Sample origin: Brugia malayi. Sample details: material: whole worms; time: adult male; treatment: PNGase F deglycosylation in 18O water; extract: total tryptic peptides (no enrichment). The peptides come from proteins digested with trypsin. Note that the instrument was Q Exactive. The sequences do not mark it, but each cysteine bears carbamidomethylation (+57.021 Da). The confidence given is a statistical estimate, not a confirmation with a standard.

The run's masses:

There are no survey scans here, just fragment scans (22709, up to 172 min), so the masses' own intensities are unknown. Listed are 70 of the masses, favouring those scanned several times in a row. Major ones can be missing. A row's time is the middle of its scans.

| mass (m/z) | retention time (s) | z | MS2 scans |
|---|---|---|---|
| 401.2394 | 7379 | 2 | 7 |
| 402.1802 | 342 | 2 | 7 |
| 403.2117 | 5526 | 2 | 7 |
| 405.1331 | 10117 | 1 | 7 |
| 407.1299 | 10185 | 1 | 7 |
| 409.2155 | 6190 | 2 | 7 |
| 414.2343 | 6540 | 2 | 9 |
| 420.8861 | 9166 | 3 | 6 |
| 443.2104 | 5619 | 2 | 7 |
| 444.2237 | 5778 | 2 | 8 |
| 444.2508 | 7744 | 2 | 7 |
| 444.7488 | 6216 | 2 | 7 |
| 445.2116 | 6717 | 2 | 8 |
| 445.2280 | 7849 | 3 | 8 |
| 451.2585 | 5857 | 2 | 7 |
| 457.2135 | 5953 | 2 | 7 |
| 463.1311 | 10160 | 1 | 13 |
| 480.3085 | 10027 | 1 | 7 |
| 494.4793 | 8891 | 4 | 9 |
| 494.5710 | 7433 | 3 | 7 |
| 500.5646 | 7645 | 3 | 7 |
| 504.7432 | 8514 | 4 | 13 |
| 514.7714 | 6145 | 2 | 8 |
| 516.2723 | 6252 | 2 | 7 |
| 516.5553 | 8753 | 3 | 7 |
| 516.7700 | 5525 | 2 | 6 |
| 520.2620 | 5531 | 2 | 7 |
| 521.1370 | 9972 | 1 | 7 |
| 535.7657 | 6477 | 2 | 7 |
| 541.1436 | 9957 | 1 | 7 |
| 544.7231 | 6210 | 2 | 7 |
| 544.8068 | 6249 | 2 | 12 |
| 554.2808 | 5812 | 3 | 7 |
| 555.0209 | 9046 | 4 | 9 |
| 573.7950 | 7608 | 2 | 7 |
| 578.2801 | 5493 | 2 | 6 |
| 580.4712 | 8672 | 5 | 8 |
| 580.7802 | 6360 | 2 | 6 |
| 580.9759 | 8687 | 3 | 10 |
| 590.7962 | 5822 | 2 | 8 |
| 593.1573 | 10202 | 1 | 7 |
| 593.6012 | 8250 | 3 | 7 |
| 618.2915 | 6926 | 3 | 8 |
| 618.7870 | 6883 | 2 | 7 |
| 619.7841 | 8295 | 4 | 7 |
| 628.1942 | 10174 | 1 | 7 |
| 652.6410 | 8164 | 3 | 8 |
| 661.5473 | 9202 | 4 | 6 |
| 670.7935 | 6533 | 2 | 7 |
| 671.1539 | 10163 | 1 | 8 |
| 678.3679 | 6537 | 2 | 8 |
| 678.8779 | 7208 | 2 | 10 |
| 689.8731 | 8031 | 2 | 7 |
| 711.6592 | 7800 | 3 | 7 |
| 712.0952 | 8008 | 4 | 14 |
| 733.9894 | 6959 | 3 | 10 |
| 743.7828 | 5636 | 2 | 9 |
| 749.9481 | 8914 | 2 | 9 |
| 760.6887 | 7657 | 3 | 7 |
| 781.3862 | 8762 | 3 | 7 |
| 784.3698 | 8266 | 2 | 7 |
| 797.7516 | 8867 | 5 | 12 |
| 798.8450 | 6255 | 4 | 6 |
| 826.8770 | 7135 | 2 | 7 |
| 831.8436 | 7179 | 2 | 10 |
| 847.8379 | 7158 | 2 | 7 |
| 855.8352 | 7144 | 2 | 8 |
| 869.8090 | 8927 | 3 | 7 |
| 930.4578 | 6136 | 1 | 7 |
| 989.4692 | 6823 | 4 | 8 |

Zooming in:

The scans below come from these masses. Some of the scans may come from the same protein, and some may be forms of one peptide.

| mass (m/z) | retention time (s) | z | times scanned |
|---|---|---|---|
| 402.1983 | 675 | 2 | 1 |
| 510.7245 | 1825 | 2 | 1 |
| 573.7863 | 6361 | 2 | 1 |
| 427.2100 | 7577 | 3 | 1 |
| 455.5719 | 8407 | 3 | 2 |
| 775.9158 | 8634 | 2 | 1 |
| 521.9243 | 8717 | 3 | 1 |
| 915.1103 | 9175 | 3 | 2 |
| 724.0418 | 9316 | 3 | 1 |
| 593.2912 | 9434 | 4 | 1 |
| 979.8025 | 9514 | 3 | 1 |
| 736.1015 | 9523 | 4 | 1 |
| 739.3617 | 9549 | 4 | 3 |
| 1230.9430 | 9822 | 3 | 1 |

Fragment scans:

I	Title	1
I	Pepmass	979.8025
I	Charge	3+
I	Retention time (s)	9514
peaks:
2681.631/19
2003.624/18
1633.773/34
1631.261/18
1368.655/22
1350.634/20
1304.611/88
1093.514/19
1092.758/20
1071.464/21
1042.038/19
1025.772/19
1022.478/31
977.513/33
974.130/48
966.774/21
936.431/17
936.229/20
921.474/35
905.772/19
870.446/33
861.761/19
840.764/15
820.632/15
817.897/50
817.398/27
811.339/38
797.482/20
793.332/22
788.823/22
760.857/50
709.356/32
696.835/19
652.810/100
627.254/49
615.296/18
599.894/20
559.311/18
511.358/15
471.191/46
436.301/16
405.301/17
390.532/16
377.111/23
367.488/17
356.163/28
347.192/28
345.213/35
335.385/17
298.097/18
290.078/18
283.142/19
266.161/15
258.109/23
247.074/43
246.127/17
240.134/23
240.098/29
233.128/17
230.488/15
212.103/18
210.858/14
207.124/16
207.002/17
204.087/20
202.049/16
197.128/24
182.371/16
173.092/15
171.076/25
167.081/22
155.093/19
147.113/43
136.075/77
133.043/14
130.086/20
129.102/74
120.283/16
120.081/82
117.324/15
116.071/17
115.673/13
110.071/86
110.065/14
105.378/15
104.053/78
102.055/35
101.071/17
Rank 1: [Gln->pyro-Glu]-QLMDLENDAHKLEIPNASCELSVAEK
Probability: 0.90
Source protein: Nuclear anchorage defective protein ANC-1, putative (Bm11366, A0A4E9FIL2)
Identified fragments: {"101.071": "immonium Q", "102.055": "immonium E", "104.053": "immonium M", "110.071": "immonium H", "129.102": "y1-H2O", "130.086": "y1-NH3", "133.043": "immonium C(cam)", "147.113": "y1", "197.128": "a2", "283.142": "int. PNA", "347.192": "y3", "356.163": "b3", "377.111": "int. SCE", "471.191": "b4", "652.810": "y12++", "709.356": "y13++", "760.857": "b13++", "817.398": "b14++", "817.897": "b14++ iso1", "974.130": "precursor-NH3+++", "1022.478": "y9", "1093.514": "y10", "1304.611": "y12", "1633.773": "b14"}

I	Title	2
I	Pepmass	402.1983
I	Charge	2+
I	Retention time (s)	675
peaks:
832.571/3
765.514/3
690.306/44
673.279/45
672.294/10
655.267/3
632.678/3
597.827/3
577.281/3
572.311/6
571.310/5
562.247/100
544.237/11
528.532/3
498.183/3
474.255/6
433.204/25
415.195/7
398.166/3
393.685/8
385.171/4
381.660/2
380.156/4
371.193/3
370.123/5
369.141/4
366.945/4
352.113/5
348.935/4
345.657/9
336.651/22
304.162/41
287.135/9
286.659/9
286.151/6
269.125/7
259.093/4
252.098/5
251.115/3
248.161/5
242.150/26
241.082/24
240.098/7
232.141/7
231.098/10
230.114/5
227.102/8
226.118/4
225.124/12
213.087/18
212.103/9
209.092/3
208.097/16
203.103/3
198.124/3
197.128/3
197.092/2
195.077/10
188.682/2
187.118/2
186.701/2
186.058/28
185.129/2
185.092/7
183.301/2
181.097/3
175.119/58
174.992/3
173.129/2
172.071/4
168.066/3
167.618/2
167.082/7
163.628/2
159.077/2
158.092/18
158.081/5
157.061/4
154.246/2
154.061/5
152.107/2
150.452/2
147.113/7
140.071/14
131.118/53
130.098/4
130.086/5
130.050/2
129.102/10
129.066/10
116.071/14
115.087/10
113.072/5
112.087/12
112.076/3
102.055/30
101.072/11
Rank 1: LGAEEER
Probability: 0.60
Identified fragments: {"101.072": "int. GA-CO", "102.055": "immonium E", "112.087": "immonium R-NH3", "129.066": "int. GA", "158.092": "y1-NH3", "175.119": "y1", "231.098": "int. EE-CO", "241.082": "int. EE-H2O", "242.150": "b3", "259.093": "int. EE", "286.151": "y2-H2O", "287.135": "y2-NH3", "304.162": "y2", "336.651": "y6-H2O++", "345.657": "y6++", "371.193": "b4", "393.685": "precursor-NH3++", "415.195": "y3-H2O", "433.204": "y3", "544.237": "y4-H2O", "562.247": "y4", "672.294": "y6-H2O", "673.279": "y6-NH3", "690.306": "y6"}

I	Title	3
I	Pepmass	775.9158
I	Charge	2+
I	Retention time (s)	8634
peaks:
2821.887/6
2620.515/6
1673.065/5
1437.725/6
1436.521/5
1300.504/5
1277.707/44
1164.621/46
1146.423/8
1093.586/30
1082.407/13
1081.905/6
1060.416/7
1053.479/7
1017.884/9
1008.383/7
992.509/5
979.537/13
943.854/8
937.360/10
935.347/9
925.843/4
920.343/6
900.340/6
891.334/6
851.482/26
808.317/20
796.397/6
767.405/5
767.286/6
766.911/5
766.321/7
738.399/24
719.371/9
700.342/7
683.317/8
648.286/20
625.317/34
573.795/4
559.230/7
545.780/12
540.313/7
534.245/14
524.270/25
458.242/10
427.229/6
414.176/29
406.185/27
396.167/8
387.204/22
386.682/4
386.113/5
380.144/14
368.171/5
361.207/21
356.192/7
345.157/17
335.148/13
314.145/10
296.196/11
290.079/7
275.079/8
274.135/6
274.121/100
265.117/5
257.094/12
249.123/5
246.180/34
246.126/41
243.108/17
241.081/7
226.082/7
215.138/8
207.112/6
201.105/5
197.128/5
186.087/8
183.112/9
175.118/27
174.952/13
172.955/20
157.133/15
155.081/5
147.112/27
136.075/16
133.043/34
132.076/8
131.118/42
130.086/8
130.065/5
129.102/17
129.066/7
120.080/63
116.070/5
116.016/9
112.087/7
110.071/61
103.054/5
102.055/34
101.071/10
Rank 1: ICLANQLLTYDVK
Probability: 0.99
Source protein: Nuclear anchorage defective protein ANC-1, putative (Bm11366, A0A4E9FIL2)
Identified fragments: {"101.071": "immonium Q", "129.102": "y1-H2O", "130.086": "y1-NH3", "133.043": "immonium C(cam)", "136.075": "immonium Y", "147.112": "y1", "246.126": "a2", "246.180": "y2", "274.121": "b2", "314.145": "int. ANQ", "345.157": "int. CLA", "356.192": "int. NQL", "361.207": "y3", "380.144": "int. TYD", "387.204": "b3", "427.229": "int. LANQ", "458.242": "b4", "524.270": "y4", "625.317": "y5", "683.317": "b6-NH3", "700.342": "b6", "719.371": "y12++", "738.399": "y6", "766.911": "precursor-H2O++", "767.405": "precursor-NH3++", "796.397": "b7-NH3", "851.482": "y7", "979.537": "y8", "1093.586": "y9", "1164.621": "y10", "1277.707": "y11", "1437.725": "y12"}

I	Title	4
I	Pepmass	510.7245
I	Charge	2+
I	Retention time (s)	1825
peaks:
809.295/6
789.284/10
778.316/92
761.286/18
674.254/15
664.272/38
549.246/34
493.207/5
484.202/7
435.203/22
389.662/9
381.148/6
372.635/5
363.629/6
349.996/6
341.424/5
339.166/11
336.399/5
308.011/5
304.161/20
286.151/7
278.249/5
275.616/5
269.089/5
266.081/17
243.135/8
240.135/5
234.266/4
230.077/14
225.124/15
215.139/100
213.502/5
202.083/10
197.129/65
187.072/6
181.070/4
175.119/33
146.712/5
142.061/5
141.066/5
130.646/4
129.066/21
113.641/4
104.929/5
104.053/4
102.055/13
Rank 1: EINDNMER
Probability: 0.99
Source protein: Nuclear anchorage defective protein ANC-1, putative (Bm11366, A0A4E9FIL2)
Identified fragments: {"102.055": "a1", "104.053": "immonium M", "175.119": "y1", "202.083": "int. ND-CO", "215.139": "a2", "225.124": "b2-H2O", "230.077": "int. ND", "243.135": "b2", "286.151": "y2-H2O", "304.161": "y2", "339.166": "b3-H2O", "381.148": "y6-NH3++", "389.662": "y6++", "435.203": "y3", "549.246": "y4", "664.272": "y5", "761.286": "y6-NH3", "778.316": "y6"}

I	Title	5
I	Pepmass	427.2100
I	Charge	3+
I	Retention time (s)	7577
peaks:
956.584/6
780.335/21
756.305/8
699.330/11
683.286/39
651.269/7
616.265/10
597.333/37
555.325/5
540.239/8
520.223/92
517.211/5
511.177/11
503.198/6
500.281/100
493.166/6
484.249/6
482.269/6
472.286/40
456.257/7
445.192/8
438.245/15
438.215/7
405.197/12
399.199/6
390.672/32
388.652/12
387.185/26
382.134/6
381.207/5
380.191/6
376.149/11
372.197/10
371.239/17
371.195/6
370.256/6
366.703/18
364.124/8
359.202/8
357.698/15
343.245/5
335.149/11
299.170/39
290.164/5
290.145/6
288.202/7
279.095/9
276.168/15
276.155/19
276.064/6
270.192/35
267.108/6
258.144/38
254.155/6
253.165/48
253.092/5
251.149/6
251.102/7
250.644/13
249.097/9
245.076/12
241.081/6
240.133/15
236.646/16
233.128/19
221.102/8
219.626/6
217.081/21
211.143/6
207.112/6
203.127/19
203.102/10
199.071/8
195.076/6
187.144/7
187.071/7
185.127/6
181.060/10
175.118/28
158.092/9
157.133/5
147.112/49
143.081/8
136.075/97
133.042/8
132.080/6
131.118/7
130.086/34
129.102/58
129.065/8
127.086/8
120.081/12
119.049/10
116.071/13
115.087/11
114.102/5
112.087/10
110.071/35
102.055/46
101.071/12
Rank 1: LRTEPYDEEK
Probability: 0.99
Source protein: Nuclear anchorage defective protein ANC-1, putative (Bm11366, A0A4E9FIL2)
Identified fragments: {"102.055": "immonium E", "112.087": "immonium R-NH3", "127.086": "b2-NH3++", "129.102": "y1-H2O", "130.086": "y1-NH3", "136.075": "immonium Y", "147.112": "y1", "203.102": "y3++", "217.081": "int. DE-CO", "245.076": "int. DE", "250.644": "b4++", "251.102": "int. YD-CO", "253.165": "b2-NH3", "258.144": "y2-H2O", "270.192": "b2", "276.155": "y2", "279.095": "int. YD", "290.164": "b5-H2O++", "299.170": "b5++", "343.245": "a3", "371.239": "b3", "376.149": "int. PYD", "387.185": "y3-H2O", "390.672": "y6++", "405.197": "y3", "438.215": "b7++", "472.286": "a4", "482.269": "b4-H2O", "484.249": "int. RTEP", "500.281": "b4", "503.198": "y4-NH3", "520.223": "y4", "597.333": "b5", "683.286": "y5", "780.335": "y6"}

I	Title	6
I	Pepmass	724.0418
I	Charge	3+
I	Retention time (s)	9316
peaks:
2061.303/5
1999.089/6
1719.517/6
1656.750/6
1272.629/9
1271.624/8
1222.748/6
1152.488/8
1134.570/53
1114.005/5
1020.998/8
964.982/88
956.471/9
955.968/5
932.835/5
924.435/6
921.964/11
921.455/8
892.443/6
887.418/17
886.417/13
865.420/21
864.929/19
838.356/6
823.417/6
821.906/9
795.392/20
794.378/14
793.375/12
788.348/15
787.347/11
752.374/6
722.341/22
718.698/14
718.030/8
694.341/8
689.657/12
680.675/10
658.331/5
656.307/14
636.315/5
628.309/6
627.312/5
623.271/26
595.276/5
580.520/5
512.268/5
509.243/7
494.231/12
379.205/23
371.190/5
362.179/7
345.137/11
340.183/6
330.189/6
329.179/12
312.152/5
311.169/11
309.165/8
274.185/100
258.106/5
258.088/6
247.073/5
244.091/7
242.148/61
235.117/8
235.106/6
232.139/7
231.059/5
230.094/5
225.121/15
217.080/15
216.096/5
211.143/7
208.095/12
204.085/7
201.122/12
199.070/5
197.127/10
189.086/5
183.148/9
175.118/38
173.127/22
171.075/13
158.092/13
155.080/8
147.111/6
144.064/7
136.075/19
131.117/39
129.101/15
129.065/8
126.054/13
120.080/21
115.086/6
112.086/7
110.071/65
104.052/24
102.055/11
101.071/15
Rank 1: LQSLSEQLHPLETAYADVR
Probability: 0.99
Source protein: Nuclear anchorage defective protein ANC-1, putative (Bm11366, A0A4E9FIL2)
Identified fragments: {"101.071": "immonium Q", "102.055": "immonium E", "110.071": "immonium H", "112.086": "immonium R-NH3", "136.075": "immonium Y", "158.092": "y1-NH3", "173.127": "int. SL-CO", "175.118": "y1", "183.148": "int. PL-CO", "189.086": "int. SE-CO", "199.070": "int. SE-H2O", "201.122": "int. SL", "211.143": "int. PL", "216.096": "int. QS", "217.080": "int. SE", "225.121": "b2-NH3", "235.106": "int. AY", "235.117": "int. HP", "242.148": "b2", "258.106": "int. EQ", "274.185": "y2", "311.169": "b3-H2O", "312.152": "b3-NH3", "329.179": "b3", "340.183": "int. PLE", "345.137": "int. SEQ", "371.190": "int. EQL", "379.205": "int. QLH", "512.268": "b5-NH3", "627.312": "y11-H2O++", "636.315": "y11++", "658.331": "b6", "694.341": "y6", "718.030": "precursor-H2O+++", "795.392": "y7", "864.929": "y15++", "921.455": "y16++", "921.964": "y16++ iso1", "924.435": "y8", "955.968": "y17-H2O++", "956.471": "y17-NH3++", "964.982": "y17++", "1134.570": "y10", "1271.624": "y11", "1272.629": "y11 iso1"}

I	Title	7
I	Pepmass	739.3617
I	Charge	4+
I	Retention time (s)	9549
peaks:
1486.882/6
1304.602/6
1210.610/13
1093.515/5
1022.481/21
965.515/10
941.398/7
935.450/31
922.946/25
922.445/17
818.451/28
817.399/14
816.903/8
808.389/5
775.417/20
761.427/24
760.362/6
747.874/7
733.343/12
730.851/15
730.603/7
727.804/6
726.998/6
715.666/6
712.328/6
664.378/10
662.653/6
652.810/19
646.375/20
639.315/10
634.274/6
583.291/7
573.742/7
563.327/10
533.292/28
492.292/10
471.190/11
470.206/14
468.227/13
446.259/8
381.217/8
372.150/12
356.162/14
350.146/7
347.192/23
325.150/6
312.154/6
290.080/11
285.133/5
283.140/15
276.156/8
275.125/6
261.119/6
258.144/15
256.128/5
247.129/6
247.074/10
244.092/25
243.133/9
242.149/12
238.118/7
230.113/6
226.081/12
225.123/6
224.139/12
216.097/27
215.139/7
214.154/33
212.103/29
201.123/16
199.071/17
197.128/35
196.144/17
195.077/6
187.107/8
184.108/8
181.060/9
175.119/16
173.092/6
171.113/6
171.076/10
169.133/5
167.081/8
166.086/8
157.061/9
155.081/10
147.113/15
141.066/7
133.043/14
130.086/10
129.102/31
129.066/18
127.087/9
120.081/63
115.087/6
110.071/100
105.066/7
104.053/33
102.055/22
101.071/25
Compared with scan 1, this peptide measures about 17.03 Da heavier. Shared peaks include scan 1's y1, y3, y9, y10, y12 and y12++.
Rank 1: QLMDLENDAHKLEIPNASCELSVAEK
Probability: 0.99
Source protein: Nuclear anchorage defective protein ANC-1, putative (Bm11366, A0A4E9FIL2)
Identified fragments: {"101.071": "a1", "102.055": "immonium E", "104.053": "immonium M", "110.071": "immonium H", "129.102": "y1-H2O", "130.086": "y1-NH3", "133.043": "immonium C(cam)", "147.113": "y1", "171.113": "int. VA", "184.108": "int. PN-CO", "187.107": "int. SV", "201.123": "int. LS", "212.103": "int. PN", "214.154": "a2", "215.139": "int. LE-CO", "216.097": "int. EN-CO", "224.139": "b2-H2O", "225.123": "b2-NH3", "226.081": "int. EN-H2O", "242.149": "b2", "243.133": "int. LE", "244.092": "int. EN", "247.074": "int. MD", "258.144": "y2-H2O", "276.156": "y2", "283.140": "int. PNA", "290.080": "int. CE", "347.192": "y3", "356.162": "b3-NH3", "446.259": "y4", "468.227": "y8++", "470.206": "b4-H2O", "471.190": "b4-NH3", "533.292": "y5", "583.291": "b15+++", "646.375": "y6", "652.810": "y12++", "712.328": "b6-H2O", "760.362": "b13-H2O++", "775.417": "y7", "816.903": "b14-H2O++", "817.399": "b14-NH3++", "922.445": "b16-H2O++", "922.946": "b16-NH3++", "935.450": "y8", "941.398": "b8-H2O", "1022.481": "y9", "1093.515": "y10", "1304.602": "y12"}

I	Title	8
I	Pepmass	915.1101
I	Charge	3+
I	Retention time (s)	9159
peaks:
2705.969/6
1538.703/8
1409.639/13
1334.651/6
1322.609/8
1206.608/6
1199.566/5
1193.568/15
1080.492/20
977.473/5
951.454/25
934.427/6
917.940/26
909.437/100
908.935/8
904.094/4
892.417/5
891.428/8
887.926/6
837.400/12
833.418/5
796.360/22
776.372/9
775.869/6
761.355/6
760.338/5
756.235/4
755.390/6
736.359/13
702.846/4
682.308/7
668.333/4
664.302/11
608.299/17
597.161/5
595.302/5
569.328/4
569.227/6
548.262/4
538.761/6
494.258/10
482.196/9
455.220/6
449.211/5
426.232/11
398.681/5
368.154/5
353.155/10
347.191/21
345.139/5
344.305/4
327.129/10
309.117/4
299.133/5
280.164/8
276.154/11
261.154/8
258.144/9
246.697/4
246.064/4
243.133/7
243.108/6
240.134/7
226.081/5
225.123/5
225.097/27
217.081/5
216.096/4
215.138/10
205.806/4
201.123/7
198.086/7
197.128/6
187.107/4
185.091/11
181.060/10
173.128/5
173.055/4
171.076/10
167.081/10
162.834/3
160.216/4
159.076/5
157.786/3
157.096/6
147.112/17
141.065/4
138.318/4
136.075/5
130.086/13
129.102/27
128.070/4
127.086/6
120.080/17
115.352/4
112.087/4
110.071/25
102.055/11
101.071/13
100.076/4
Rank 1: SHQESINLPSLQSELENTQNFAEK
Probability: 0.99
Source protein: Nuclear anchorage defective protein ANC-1, putative (Bm11366, A0A4E9FIL2)
Identified fragments: {"101.071": "immonium Q", "102.055": "immonium E", "110.071": "immonium H", "120.080": "immonium F", "129.102": "y1-H2O", "130.086": "y1-NH3", "147.112": "y1", "157.096": "int. PS-CO", "167.081": "int. PS-H2O", "173.128": "int. SI-CO", "185.091": "int. PS", "198.086": "int. QS-H2O", "201.123": "int. SI", "215.138": "int. EL-CO", "216.096": "int. QS", "217.081": "int. ES", "225.097": "b2", "225.123": "int. EL-H2O", "243.108": "int. QN", "243.133": "int. EL", "258.144": "y2-H2O", "276.154": "y2", "327.129": "int. QES-H2O", "345.139": "int. QES", "347.191": "y3", "353.155": "b3", "398.681": "b7++", "426.232": "int. PSLQ", "455.220": "b8++", "482.196": "b4", "494.258": "y4", "569.227": "b5", "595.302": "b11-NH3++", "608.299": "y5", "664.302": "b6-H2O", "682.308": "b6", "702.846": "b13-NH3++", "736.359": "y6", "775.869": "b14++", "776.372": "b14++ iso1", "796.360": "b7", "837.400": "y7", "887.926": "b16-H2O++", "891.428": "b8-H2O", "892.417": "b8-NH3", "908.935": "y16-H2O++", "909.437": "b8", "917.940": "y16++", "934.427": "y8-NH3", "951.454": "y8", "1080.492": "y9", "1193.568": "y10", "1206.608": "b11", "1322.609": "y11", "1334.651": "b12", "1409.639": "y12"}

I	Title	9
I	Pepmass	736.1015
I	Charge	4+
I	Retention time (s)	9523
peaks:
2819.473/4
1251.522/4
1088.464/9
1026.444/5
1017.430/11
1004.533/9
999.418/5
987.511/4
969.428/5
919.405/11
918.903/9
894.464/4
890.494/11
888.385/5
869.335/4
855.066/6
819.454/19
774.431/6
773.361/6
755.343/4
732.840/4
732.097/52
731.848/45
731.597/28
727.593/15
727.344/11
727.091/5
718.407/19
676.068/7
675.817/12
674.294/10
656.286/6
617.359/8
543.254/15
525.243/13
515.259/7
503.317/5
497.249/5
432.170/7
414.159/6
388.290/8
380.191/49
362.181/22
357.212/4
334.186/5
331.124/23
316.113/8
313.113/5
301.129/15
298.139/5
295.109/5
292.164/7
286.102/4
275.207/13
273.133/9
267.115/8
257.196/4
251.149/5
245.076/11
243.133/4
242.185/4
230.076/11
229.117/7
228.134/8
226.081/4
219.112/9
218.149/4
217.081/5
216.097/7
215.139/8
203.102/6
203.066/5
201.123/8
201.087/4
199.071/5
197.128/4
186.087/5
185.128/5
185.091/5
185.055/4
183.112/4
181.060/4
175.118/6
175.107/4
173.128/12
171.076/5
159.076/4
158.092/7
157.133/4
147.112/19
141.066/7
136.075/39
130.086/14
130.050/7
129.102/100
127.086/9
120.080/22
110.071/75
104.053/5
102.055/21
Rank 1: ELHYMVDEAYKVENDTNATTNDLKK
Probability: 0.99
Source protein: Nuclear anchorage defective protein ANC-1, putative (Bm11366, A0A4E9FIL2)
Identified fragments: {"102.055": "a1", "104.053": "immonium M", "110.071": "immonium H", "129.102": "y1-H2O", "130.086": "y1-NH3", "136.075": "immonium Y", "147.112": "y1", "158.092": "int. NA-CO", "175.107": "int. TT-CO", "185.091": "int. TT-H2O", "186.087": "int. NA", "199.071": "int. DT-H2O", "201.087": "int. EA", "201.123": "int. VE-CO", "203.102": "int. TT", "215.139": "a2", "216.097": "int. TN", "217.081": "int. DT", "229.117": "int. VE", "230.076": "int. ND", "242.185": "int. LK", "243.133": "b2", "245.076": "int. DE", "251.149": "int. LH", "257.196": "y2-H2O", "267.115": "int. YM-CO", "273.133": "int. HY-CO", "275.207": "y2", "292.164": "int. YK", "295.109": "int. YM", "301.129": "int. HY", "313.113": "int. NDT-H2O", "316.113": "int. DEA", "331.124": "int. NDT", "357.212": "int. KVE", "362.181": "b3-H2O", "380.191": "b3", "388.290": "y3", "432.170": "int. HYM", "503.317": "y4", "515.259": "a4", "525.243": "b4-H2O", "543.254": "b4", "617.359": "y5", "656.286": "b5-H2O", "674.294": "b5", "718.407": "y6", "731.597": "precursor-H2O++++", "731.848": "precursor-NH3++++", "732.097": "precursor-NH3++++ iso1", "773.361": "b6", "819.454": "y7", "888.385": "b7", "890.494": "y8", "918.903": "b15++", "919.405": "b15++ iso1", "969.428": "b16++", "987.511": "y9-NH3", "999.418": "b8-H2O", "1004.533": "y9", "1017.430": "b8", "1026.444": "b17++", "1088.464": "b9", "1251.522": "b10"}

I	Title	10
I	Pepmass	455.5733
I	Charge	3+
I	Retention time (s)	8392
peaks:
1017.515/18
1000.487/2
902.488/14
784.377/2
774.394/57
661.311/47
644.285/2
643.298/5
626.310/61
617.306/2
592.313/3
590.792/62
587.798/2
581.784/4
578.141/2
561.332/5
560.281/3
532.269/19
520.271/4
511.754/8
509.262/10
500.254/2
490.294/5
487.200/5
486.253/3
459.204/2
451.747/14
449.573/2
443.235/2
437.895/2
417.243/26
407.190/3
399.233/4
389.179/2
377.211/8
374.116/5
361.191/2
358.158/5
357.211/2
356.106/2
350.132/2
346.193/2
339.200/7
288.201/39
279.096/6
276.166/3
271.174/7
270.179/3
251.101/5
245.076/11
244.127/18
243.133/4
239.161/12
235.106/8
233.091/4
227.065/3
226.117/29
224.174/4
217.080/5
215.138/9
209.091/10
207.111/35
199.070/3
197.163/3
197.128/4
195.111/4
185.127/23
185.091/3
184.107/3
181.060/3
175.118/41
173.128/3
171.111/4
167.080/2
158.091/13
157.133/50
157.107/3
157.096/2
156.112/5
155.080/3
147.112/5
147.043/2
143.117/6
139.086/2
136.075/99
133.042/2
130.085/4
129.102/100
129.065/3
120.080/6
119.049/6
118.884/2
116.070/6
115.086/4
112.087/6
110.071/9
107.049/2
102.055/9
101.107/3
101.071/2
Rank 1: IAYDKLEDEIR
Probability: 0.99
Source protein: Nuclear anchorage defective protein ANC-1, putative (Bm11366, A0A4E9FIL2)
Identified fragments: {"101.107": "immonium K", "102.055": "immonium E", "112.087": "immonium R-NH3", "136.075": "immonium Y", "157.107": "y1-H2O", "157.133": "a2", "158.091": "y1-NH3", "175.118": "y1", "185.127": "b2", "207.111": "int. AY-CO", "215.138": "int. LE-CO", "217.080": "int. ED-CO", "227.065": "int. ED-H2O", "235.106": "int. AY", "243.133": "int. LE", "244.127": "int. DK", "245.076": "int. ED", "251.101": "int. YD-CO", "271.174": "y2-NH3", "279.096": "int. YD", "288.201": "y2", "350.132": "int. AYD", "356.106": "int. EDE-H2O", "357.211": "int. DKL", "358.158": "int. LED", "374.116": "int. EDE", "399.233": "y3-H2O", "407.190": "int. YDK", "417.243": "y3", "443.235": "y7-NH3++", "451.747": "y7++", "486.253": "int. DKLE", "487.200": "int. LEDE", "500.254": "y8-H2O++", "509.262": "y8++", "520.271": "int. YDKL", "532.269": "y4", "581.784": "y9-H2O++", "590.792": "y9++", "617.306": "y10-H2O++", "626.310": "y10++", "643.298": "y5-H2O", "644.285": "y5-NH3", "661.311": "y5", "774.394": "y6", "902.488": "y7", "1000.487": "y8-NH3", "1017.515": "y8"}

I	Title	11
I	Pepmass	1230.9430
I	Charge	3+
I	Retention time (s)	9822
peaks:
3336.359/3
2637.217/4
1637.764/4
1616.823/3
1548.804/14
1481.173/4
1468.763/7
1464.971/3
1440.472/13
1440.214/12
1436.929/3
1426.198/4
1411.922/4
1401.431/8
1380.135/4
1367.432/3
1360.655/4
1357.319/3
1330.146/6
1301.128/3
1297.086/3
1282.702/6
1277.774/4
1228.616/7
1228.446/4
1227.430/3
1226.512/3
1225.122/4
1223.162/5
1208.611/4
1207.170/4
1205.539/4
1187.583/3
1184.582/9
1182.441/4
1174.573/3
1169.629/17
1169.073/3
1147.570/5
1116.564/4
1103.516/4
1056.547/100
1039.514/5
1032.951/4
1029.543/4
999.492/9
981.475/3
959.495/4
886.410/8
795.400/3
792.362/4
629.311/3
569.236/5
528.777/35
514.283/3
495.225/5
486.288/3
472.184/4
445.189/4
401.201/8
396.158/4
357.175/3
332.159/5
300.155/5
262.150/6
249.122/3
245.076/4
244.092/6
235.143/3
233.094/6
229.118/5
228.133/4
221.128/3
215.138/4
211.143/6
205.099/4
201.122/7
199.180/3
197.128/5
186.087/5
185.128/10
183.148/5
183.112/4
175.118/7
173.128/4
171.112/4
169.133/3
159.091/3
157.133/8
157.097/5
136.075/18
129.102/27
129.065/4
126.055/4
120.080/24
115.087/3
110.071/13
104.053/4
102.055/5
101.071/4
Rank 1: ALTDIDEQINAFESALNETFGEILPPMNELISR
Probability: 0.90
Source protein: Nuclear anchorage defective protein ANC-1, putative (Bm11366, A0A4E9FIL2)
Identified fragments: {"101.071": "immonium Q", "102.055": "immonium E", "104.053": "immonium M", "120.080": "immonium F", "157.133": "a2", "173.128": "int. IS-CO", "175.118": "y1", "183.112": "int. IS-H2O", "183.148": "int. LP-CO", "185.128": "b2", "186.087": "int. NA", "197.128": "int. LT-H2O", "201.122": "int. IS", "211.143": "int. LP", "215.138": "int. LT", "221.128": "int. TF-CO", "228.133": "int. IN", "229.118": "int. DI", "244.092": "int. NE", "245.076": "int. DE", "249.122": "int. TF", "262.150": "y2", "300.155": "int. GEI", "357.175": "int. LNE", "401.201": "b4", "445.189": "int. TDID", "472.184": "int. PMNE", "486.288": "a5", "514.283": "b5", "528.777": "y9++", "569.236": "int. PPMNE", "629.311": "b6", "886.410": "b8", "959.495": "y8", "981.475": "b9-H2O", "999.492": "b9", "1039.514": "y9-NH3", "1056.547": "y9", "1169.629": "y10", "1184.582": "b11", "1282.702": "y11", "1468.763": "y13"}

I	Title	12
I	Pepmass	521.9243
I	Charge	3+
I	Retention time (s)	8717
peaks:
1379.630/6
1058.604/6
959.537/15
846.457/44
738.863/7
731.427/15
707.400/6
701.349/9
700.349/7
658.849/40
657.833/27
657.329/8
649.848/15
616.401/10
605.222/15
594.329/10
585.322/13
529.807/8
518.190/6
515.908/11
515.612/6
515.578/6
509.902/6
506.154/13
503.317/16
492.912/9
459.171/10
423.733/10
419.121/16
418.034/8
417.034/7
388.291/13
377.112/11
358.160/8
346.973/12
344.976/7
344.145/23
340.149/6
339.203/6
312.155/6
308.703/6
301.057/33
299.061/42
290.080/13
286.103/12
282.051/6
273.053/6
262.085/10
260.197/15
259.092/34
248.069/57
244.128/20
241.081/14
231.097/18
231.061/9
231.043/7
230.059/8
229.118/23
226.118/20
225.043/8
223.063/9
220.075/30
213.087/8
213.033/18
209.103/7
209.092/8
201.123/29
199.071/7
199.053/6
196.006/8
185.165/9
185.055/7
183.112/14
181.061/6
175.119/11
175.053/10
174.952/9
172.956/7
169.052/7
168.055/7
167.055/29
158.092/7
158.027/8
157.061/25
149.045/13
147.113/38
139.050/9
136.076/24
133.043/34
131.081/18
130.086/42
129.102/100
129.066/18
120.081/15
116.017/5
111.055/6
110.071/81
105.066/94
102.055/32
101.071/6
Rank 1: SCEEVIDDLDKLK
Probability: 0.99
Source protein: Nuclear anchorage defective protein ANC-1, putative (Bm11366, A0A4E9FIL2)
Identified fragments: {"102.055": "immonium E", "129.102": "y1-H2O", "130.086": "y1-NH3", "133.043": "immonium C(cam)", "147.113": "y1", "220.075": "a2", "230.059": "b2-H2O", "248.069": "b2", "260.197": "y2", "308.703": "y5++", "340.149": "int. EEV-H2O", "344.145": "int. IDD", "358.160": "int. EEV", "377.112": "b3", "388.291": "y3", "419.121": "int. CEE", "423.733": "y7++", "459.171": "int. DDLD", "492.912": "y12+++", "503.317": "y4", "506.154": "b4", "518.190": "int. CEEV", "529.807": "y9++", "585.322": "y10-H2O++", "594.329": "y10++", "605.222": "b5", "616.401": "y5", "649.848": "y11-H2O++", "658.849": "y11++", "731.427": "y6", "738.863": "y12++", "846.457": "y7", "959.537": "y8", "1058.604": "y9"}

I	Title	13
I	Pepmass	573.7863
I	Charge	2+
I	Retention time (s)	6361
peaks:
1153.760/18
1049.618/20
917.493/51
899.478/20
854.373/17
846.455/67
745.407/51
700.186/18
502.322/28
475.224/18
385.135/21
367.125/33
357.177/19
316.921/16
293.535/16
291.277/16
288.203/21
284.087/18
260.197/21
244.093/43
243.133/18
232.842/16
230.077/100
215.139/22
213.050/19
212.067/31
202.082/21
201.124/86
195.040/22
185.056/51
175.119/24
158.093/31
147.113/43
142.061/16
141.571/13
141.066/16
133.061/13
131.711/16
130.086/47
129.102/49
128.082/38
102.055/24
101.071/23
Rank 1: DNATDQLEIK
Probability: 0.99
Source protein: Nuclear anchorage defective protein ANC-1, putative (Bm11366, A0A4E9FIL2)
Identified fragments: {"101.071": "immonium Q", "102.055": "immonium E", "129.102": "y1-H2O", "130.086": "y1-NH3", "147.113": "y1", "202.082": "a2", "212.067": "b2-H2O", "213.050": "b2-NH3", "215.139": "int. LE-CO", "230.077": "b2", "243.133": "int. LE", "244.093": "int. DQ", "260.197": "y2", "284.087": "b3-NH3", "357.177": "int. DQL", "385.135": "b4-NH3", "502.322": "y4", "745.407": "y6", "846.455": "y7", "899.478": "y8-H2O", "917.493": "y8"}

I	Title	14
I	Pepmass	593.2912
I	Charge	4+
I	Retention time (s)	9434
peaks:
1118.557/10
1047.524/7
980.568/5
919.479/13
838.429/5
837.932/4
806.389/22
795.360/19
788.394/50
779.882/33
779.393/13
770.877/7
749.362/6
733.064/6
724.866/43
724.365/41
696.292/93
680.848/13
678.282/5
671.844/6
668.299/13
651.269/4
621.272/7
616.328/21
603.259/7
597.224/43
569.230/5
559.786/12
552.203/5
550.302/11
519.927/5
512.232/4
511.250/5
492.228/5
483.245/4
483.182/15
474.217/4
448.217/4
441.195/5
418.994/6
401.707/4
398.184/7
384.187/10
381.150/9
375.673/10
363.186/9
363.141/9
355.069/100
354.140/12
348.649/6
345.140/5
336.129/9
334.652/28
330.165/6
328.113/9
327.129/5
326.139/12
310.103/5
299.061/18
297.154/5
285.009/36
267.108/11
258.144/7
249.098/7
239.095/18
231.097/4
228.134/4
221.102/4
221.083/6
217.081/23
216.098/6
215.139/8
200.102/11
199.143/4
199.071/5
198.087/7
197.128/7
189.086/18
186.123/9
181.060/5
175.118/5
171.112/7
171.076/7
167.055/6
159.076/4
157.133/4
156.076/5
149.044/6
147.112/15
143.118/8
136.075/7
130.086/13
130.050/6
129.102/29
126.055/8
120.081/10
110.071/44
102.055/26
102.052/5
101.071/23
Rank 1: SEHENVVQSELAQLGKEESEK
Probability: 0.99
Source protein: Nuclear anchorage defective protein ANC-1, putative (Bm11366, A0A4E9FIL2)
Identified fragments: {"101.071": "immonium Q", "102.055": "immonium E", "110.071": "immonium H", "129.102": "y1-H2O", "130.086": "y1-NH3", "143.118": "int. LG-CO", "147.112": "y1", "171.112": "int. LG", "186.123": "int. GK", "189.086": "a2", "198.087": "int. QS-H2O", "199.071": "b2-H2O", "199.143": "int. VV", "200.102": "int. AQ", "216.098": "int. QS", "217.081": "b2", "228.134": "int. VQ", "249.098": "int. EH-H2O", "258.144": "y2-H2O", "267.108": "int. EH", "327.129": "int. QSE-H2O", "330.165": "int. SEL", "336.129": "b3-H2O", "345.140": "int. QSE", "348.649": "b6++", "354.140": "b3", "363.141": "int. HEN-H2O", "363.186": "y3", "381.150": "int. HEN", "398.184": "b7++", "474.217": "y4-H2O", "483.182": "b4", "483.245": "y13+++", "492.228": "y4", "559.786": "y10++", "569.230": "a5", "597.224": "b5", "603.259": "y5-H2O", "616.328": "y11++", "621.272": "y5", "668.299": "a6", "671.844": "y12-H2O++", "678.282": "b6-H2O", "680.848": "y12++", "696.292": "b6", "724.365": "y13++", "724.866": "y13++ iso1", "749.362": "y6", "779.393": "y14-H2O++", "779.882": "y14-NH3++", "788.394": "y14++", "795.360": "b7", "806.389": "y7", "837.932": "y15++", "838.429": "y15++ iso1", "1047.524": "y9", "1118.557": "y10"}

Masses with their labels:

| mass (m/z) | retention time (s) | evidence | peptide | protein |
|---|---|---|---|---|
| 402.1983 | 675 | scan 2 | LGAEEER (uncertain) | - |
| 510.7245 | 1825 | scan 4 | EINDNMER | Nuclear anchorage defective protein ANC-1, putative (A0A4E9FIL2) |
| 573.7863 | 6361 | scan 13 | DNATDQLEIK | Nuclear anchorage defective protein ANC-1, putative (A0A4E9FIL2) |
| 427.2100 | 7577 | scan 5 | LRTEPYDEEK | Nuclear anchorage defective protein ANC-1, putative (A0A4E9FIL2) |
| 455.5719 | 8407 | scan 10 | IAYDKLEDEIR | Nuclear anchorage defective protein ANC-1, putative (A0A4E9FIL2) |
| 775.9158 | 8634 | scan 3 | ICLANQLLTYDVK | Nuclear anchorage defective protein ANC-1, putative (A0A4E9FIL2) |
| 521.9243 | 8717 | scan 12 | SCEEVIDDLDKLK | Nuclear anchorage defective protein ANC-1, putative (A0A4E9FIL2) |
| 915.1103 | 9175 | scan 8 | SHQESINLPSLQSELENTQNFAEK | Nuclear anchorage defective protein ANC-1, putative (A0A4E9FIL2) |
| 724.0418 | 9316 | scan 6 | LQSLSEQLHPLETAYADVR | Nuclear anchorage defective protein ANC-1, putative (A0A4E9FIL2) |
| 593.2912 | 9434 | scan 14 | SEHENVVQSELAQLGKEESEK | Nuclear anchorage defective protein ANC-1, putative (A0A4E9FIL2) |
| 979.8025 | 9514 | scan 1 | [Gln->pyro-Glu]-QLMDLENDAHKLEIPNASCELSVAEK | Nuclear anchorage defective protein ANC-1, putative (A0A4E9FIL2) |
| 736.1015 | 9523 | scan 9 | ELHYMVDEAYKVENDTNATTNDLKK | Nuclear anchorage defective protein ANC-1, putative (A0A4E9FIL2) |
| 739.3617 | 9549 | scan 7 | QLMDLENDAHKLEIPNASCELSVAEK | Nuclear anchorage defective protein ANC-1, putative (A0A4E9FIL2) |
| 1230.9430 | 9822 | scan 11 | ALTDIDEQINAFESALNETFGEILPPMNELISR | Nuclear anchorage defective protein ANC-1, putative (A0A4E9FIL2) |

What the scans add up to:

- Scans 1, 3, 4, 5, 6, 7, 8, 9, 10, 11, 12, 13 and 14: 12 peptides of Nuclear anchorage defective protein ANC-1, putative (Bm11366, A0A4E9FIL2). These scans cover residues 1838-1858, 1897-1920, 1949-1961, 2028-2046, 2240-2264, 2337-2362, 2992-3001, 3015-3027, 3043-3061, 3199-3208 and 3288-3320 of its 9829 residues.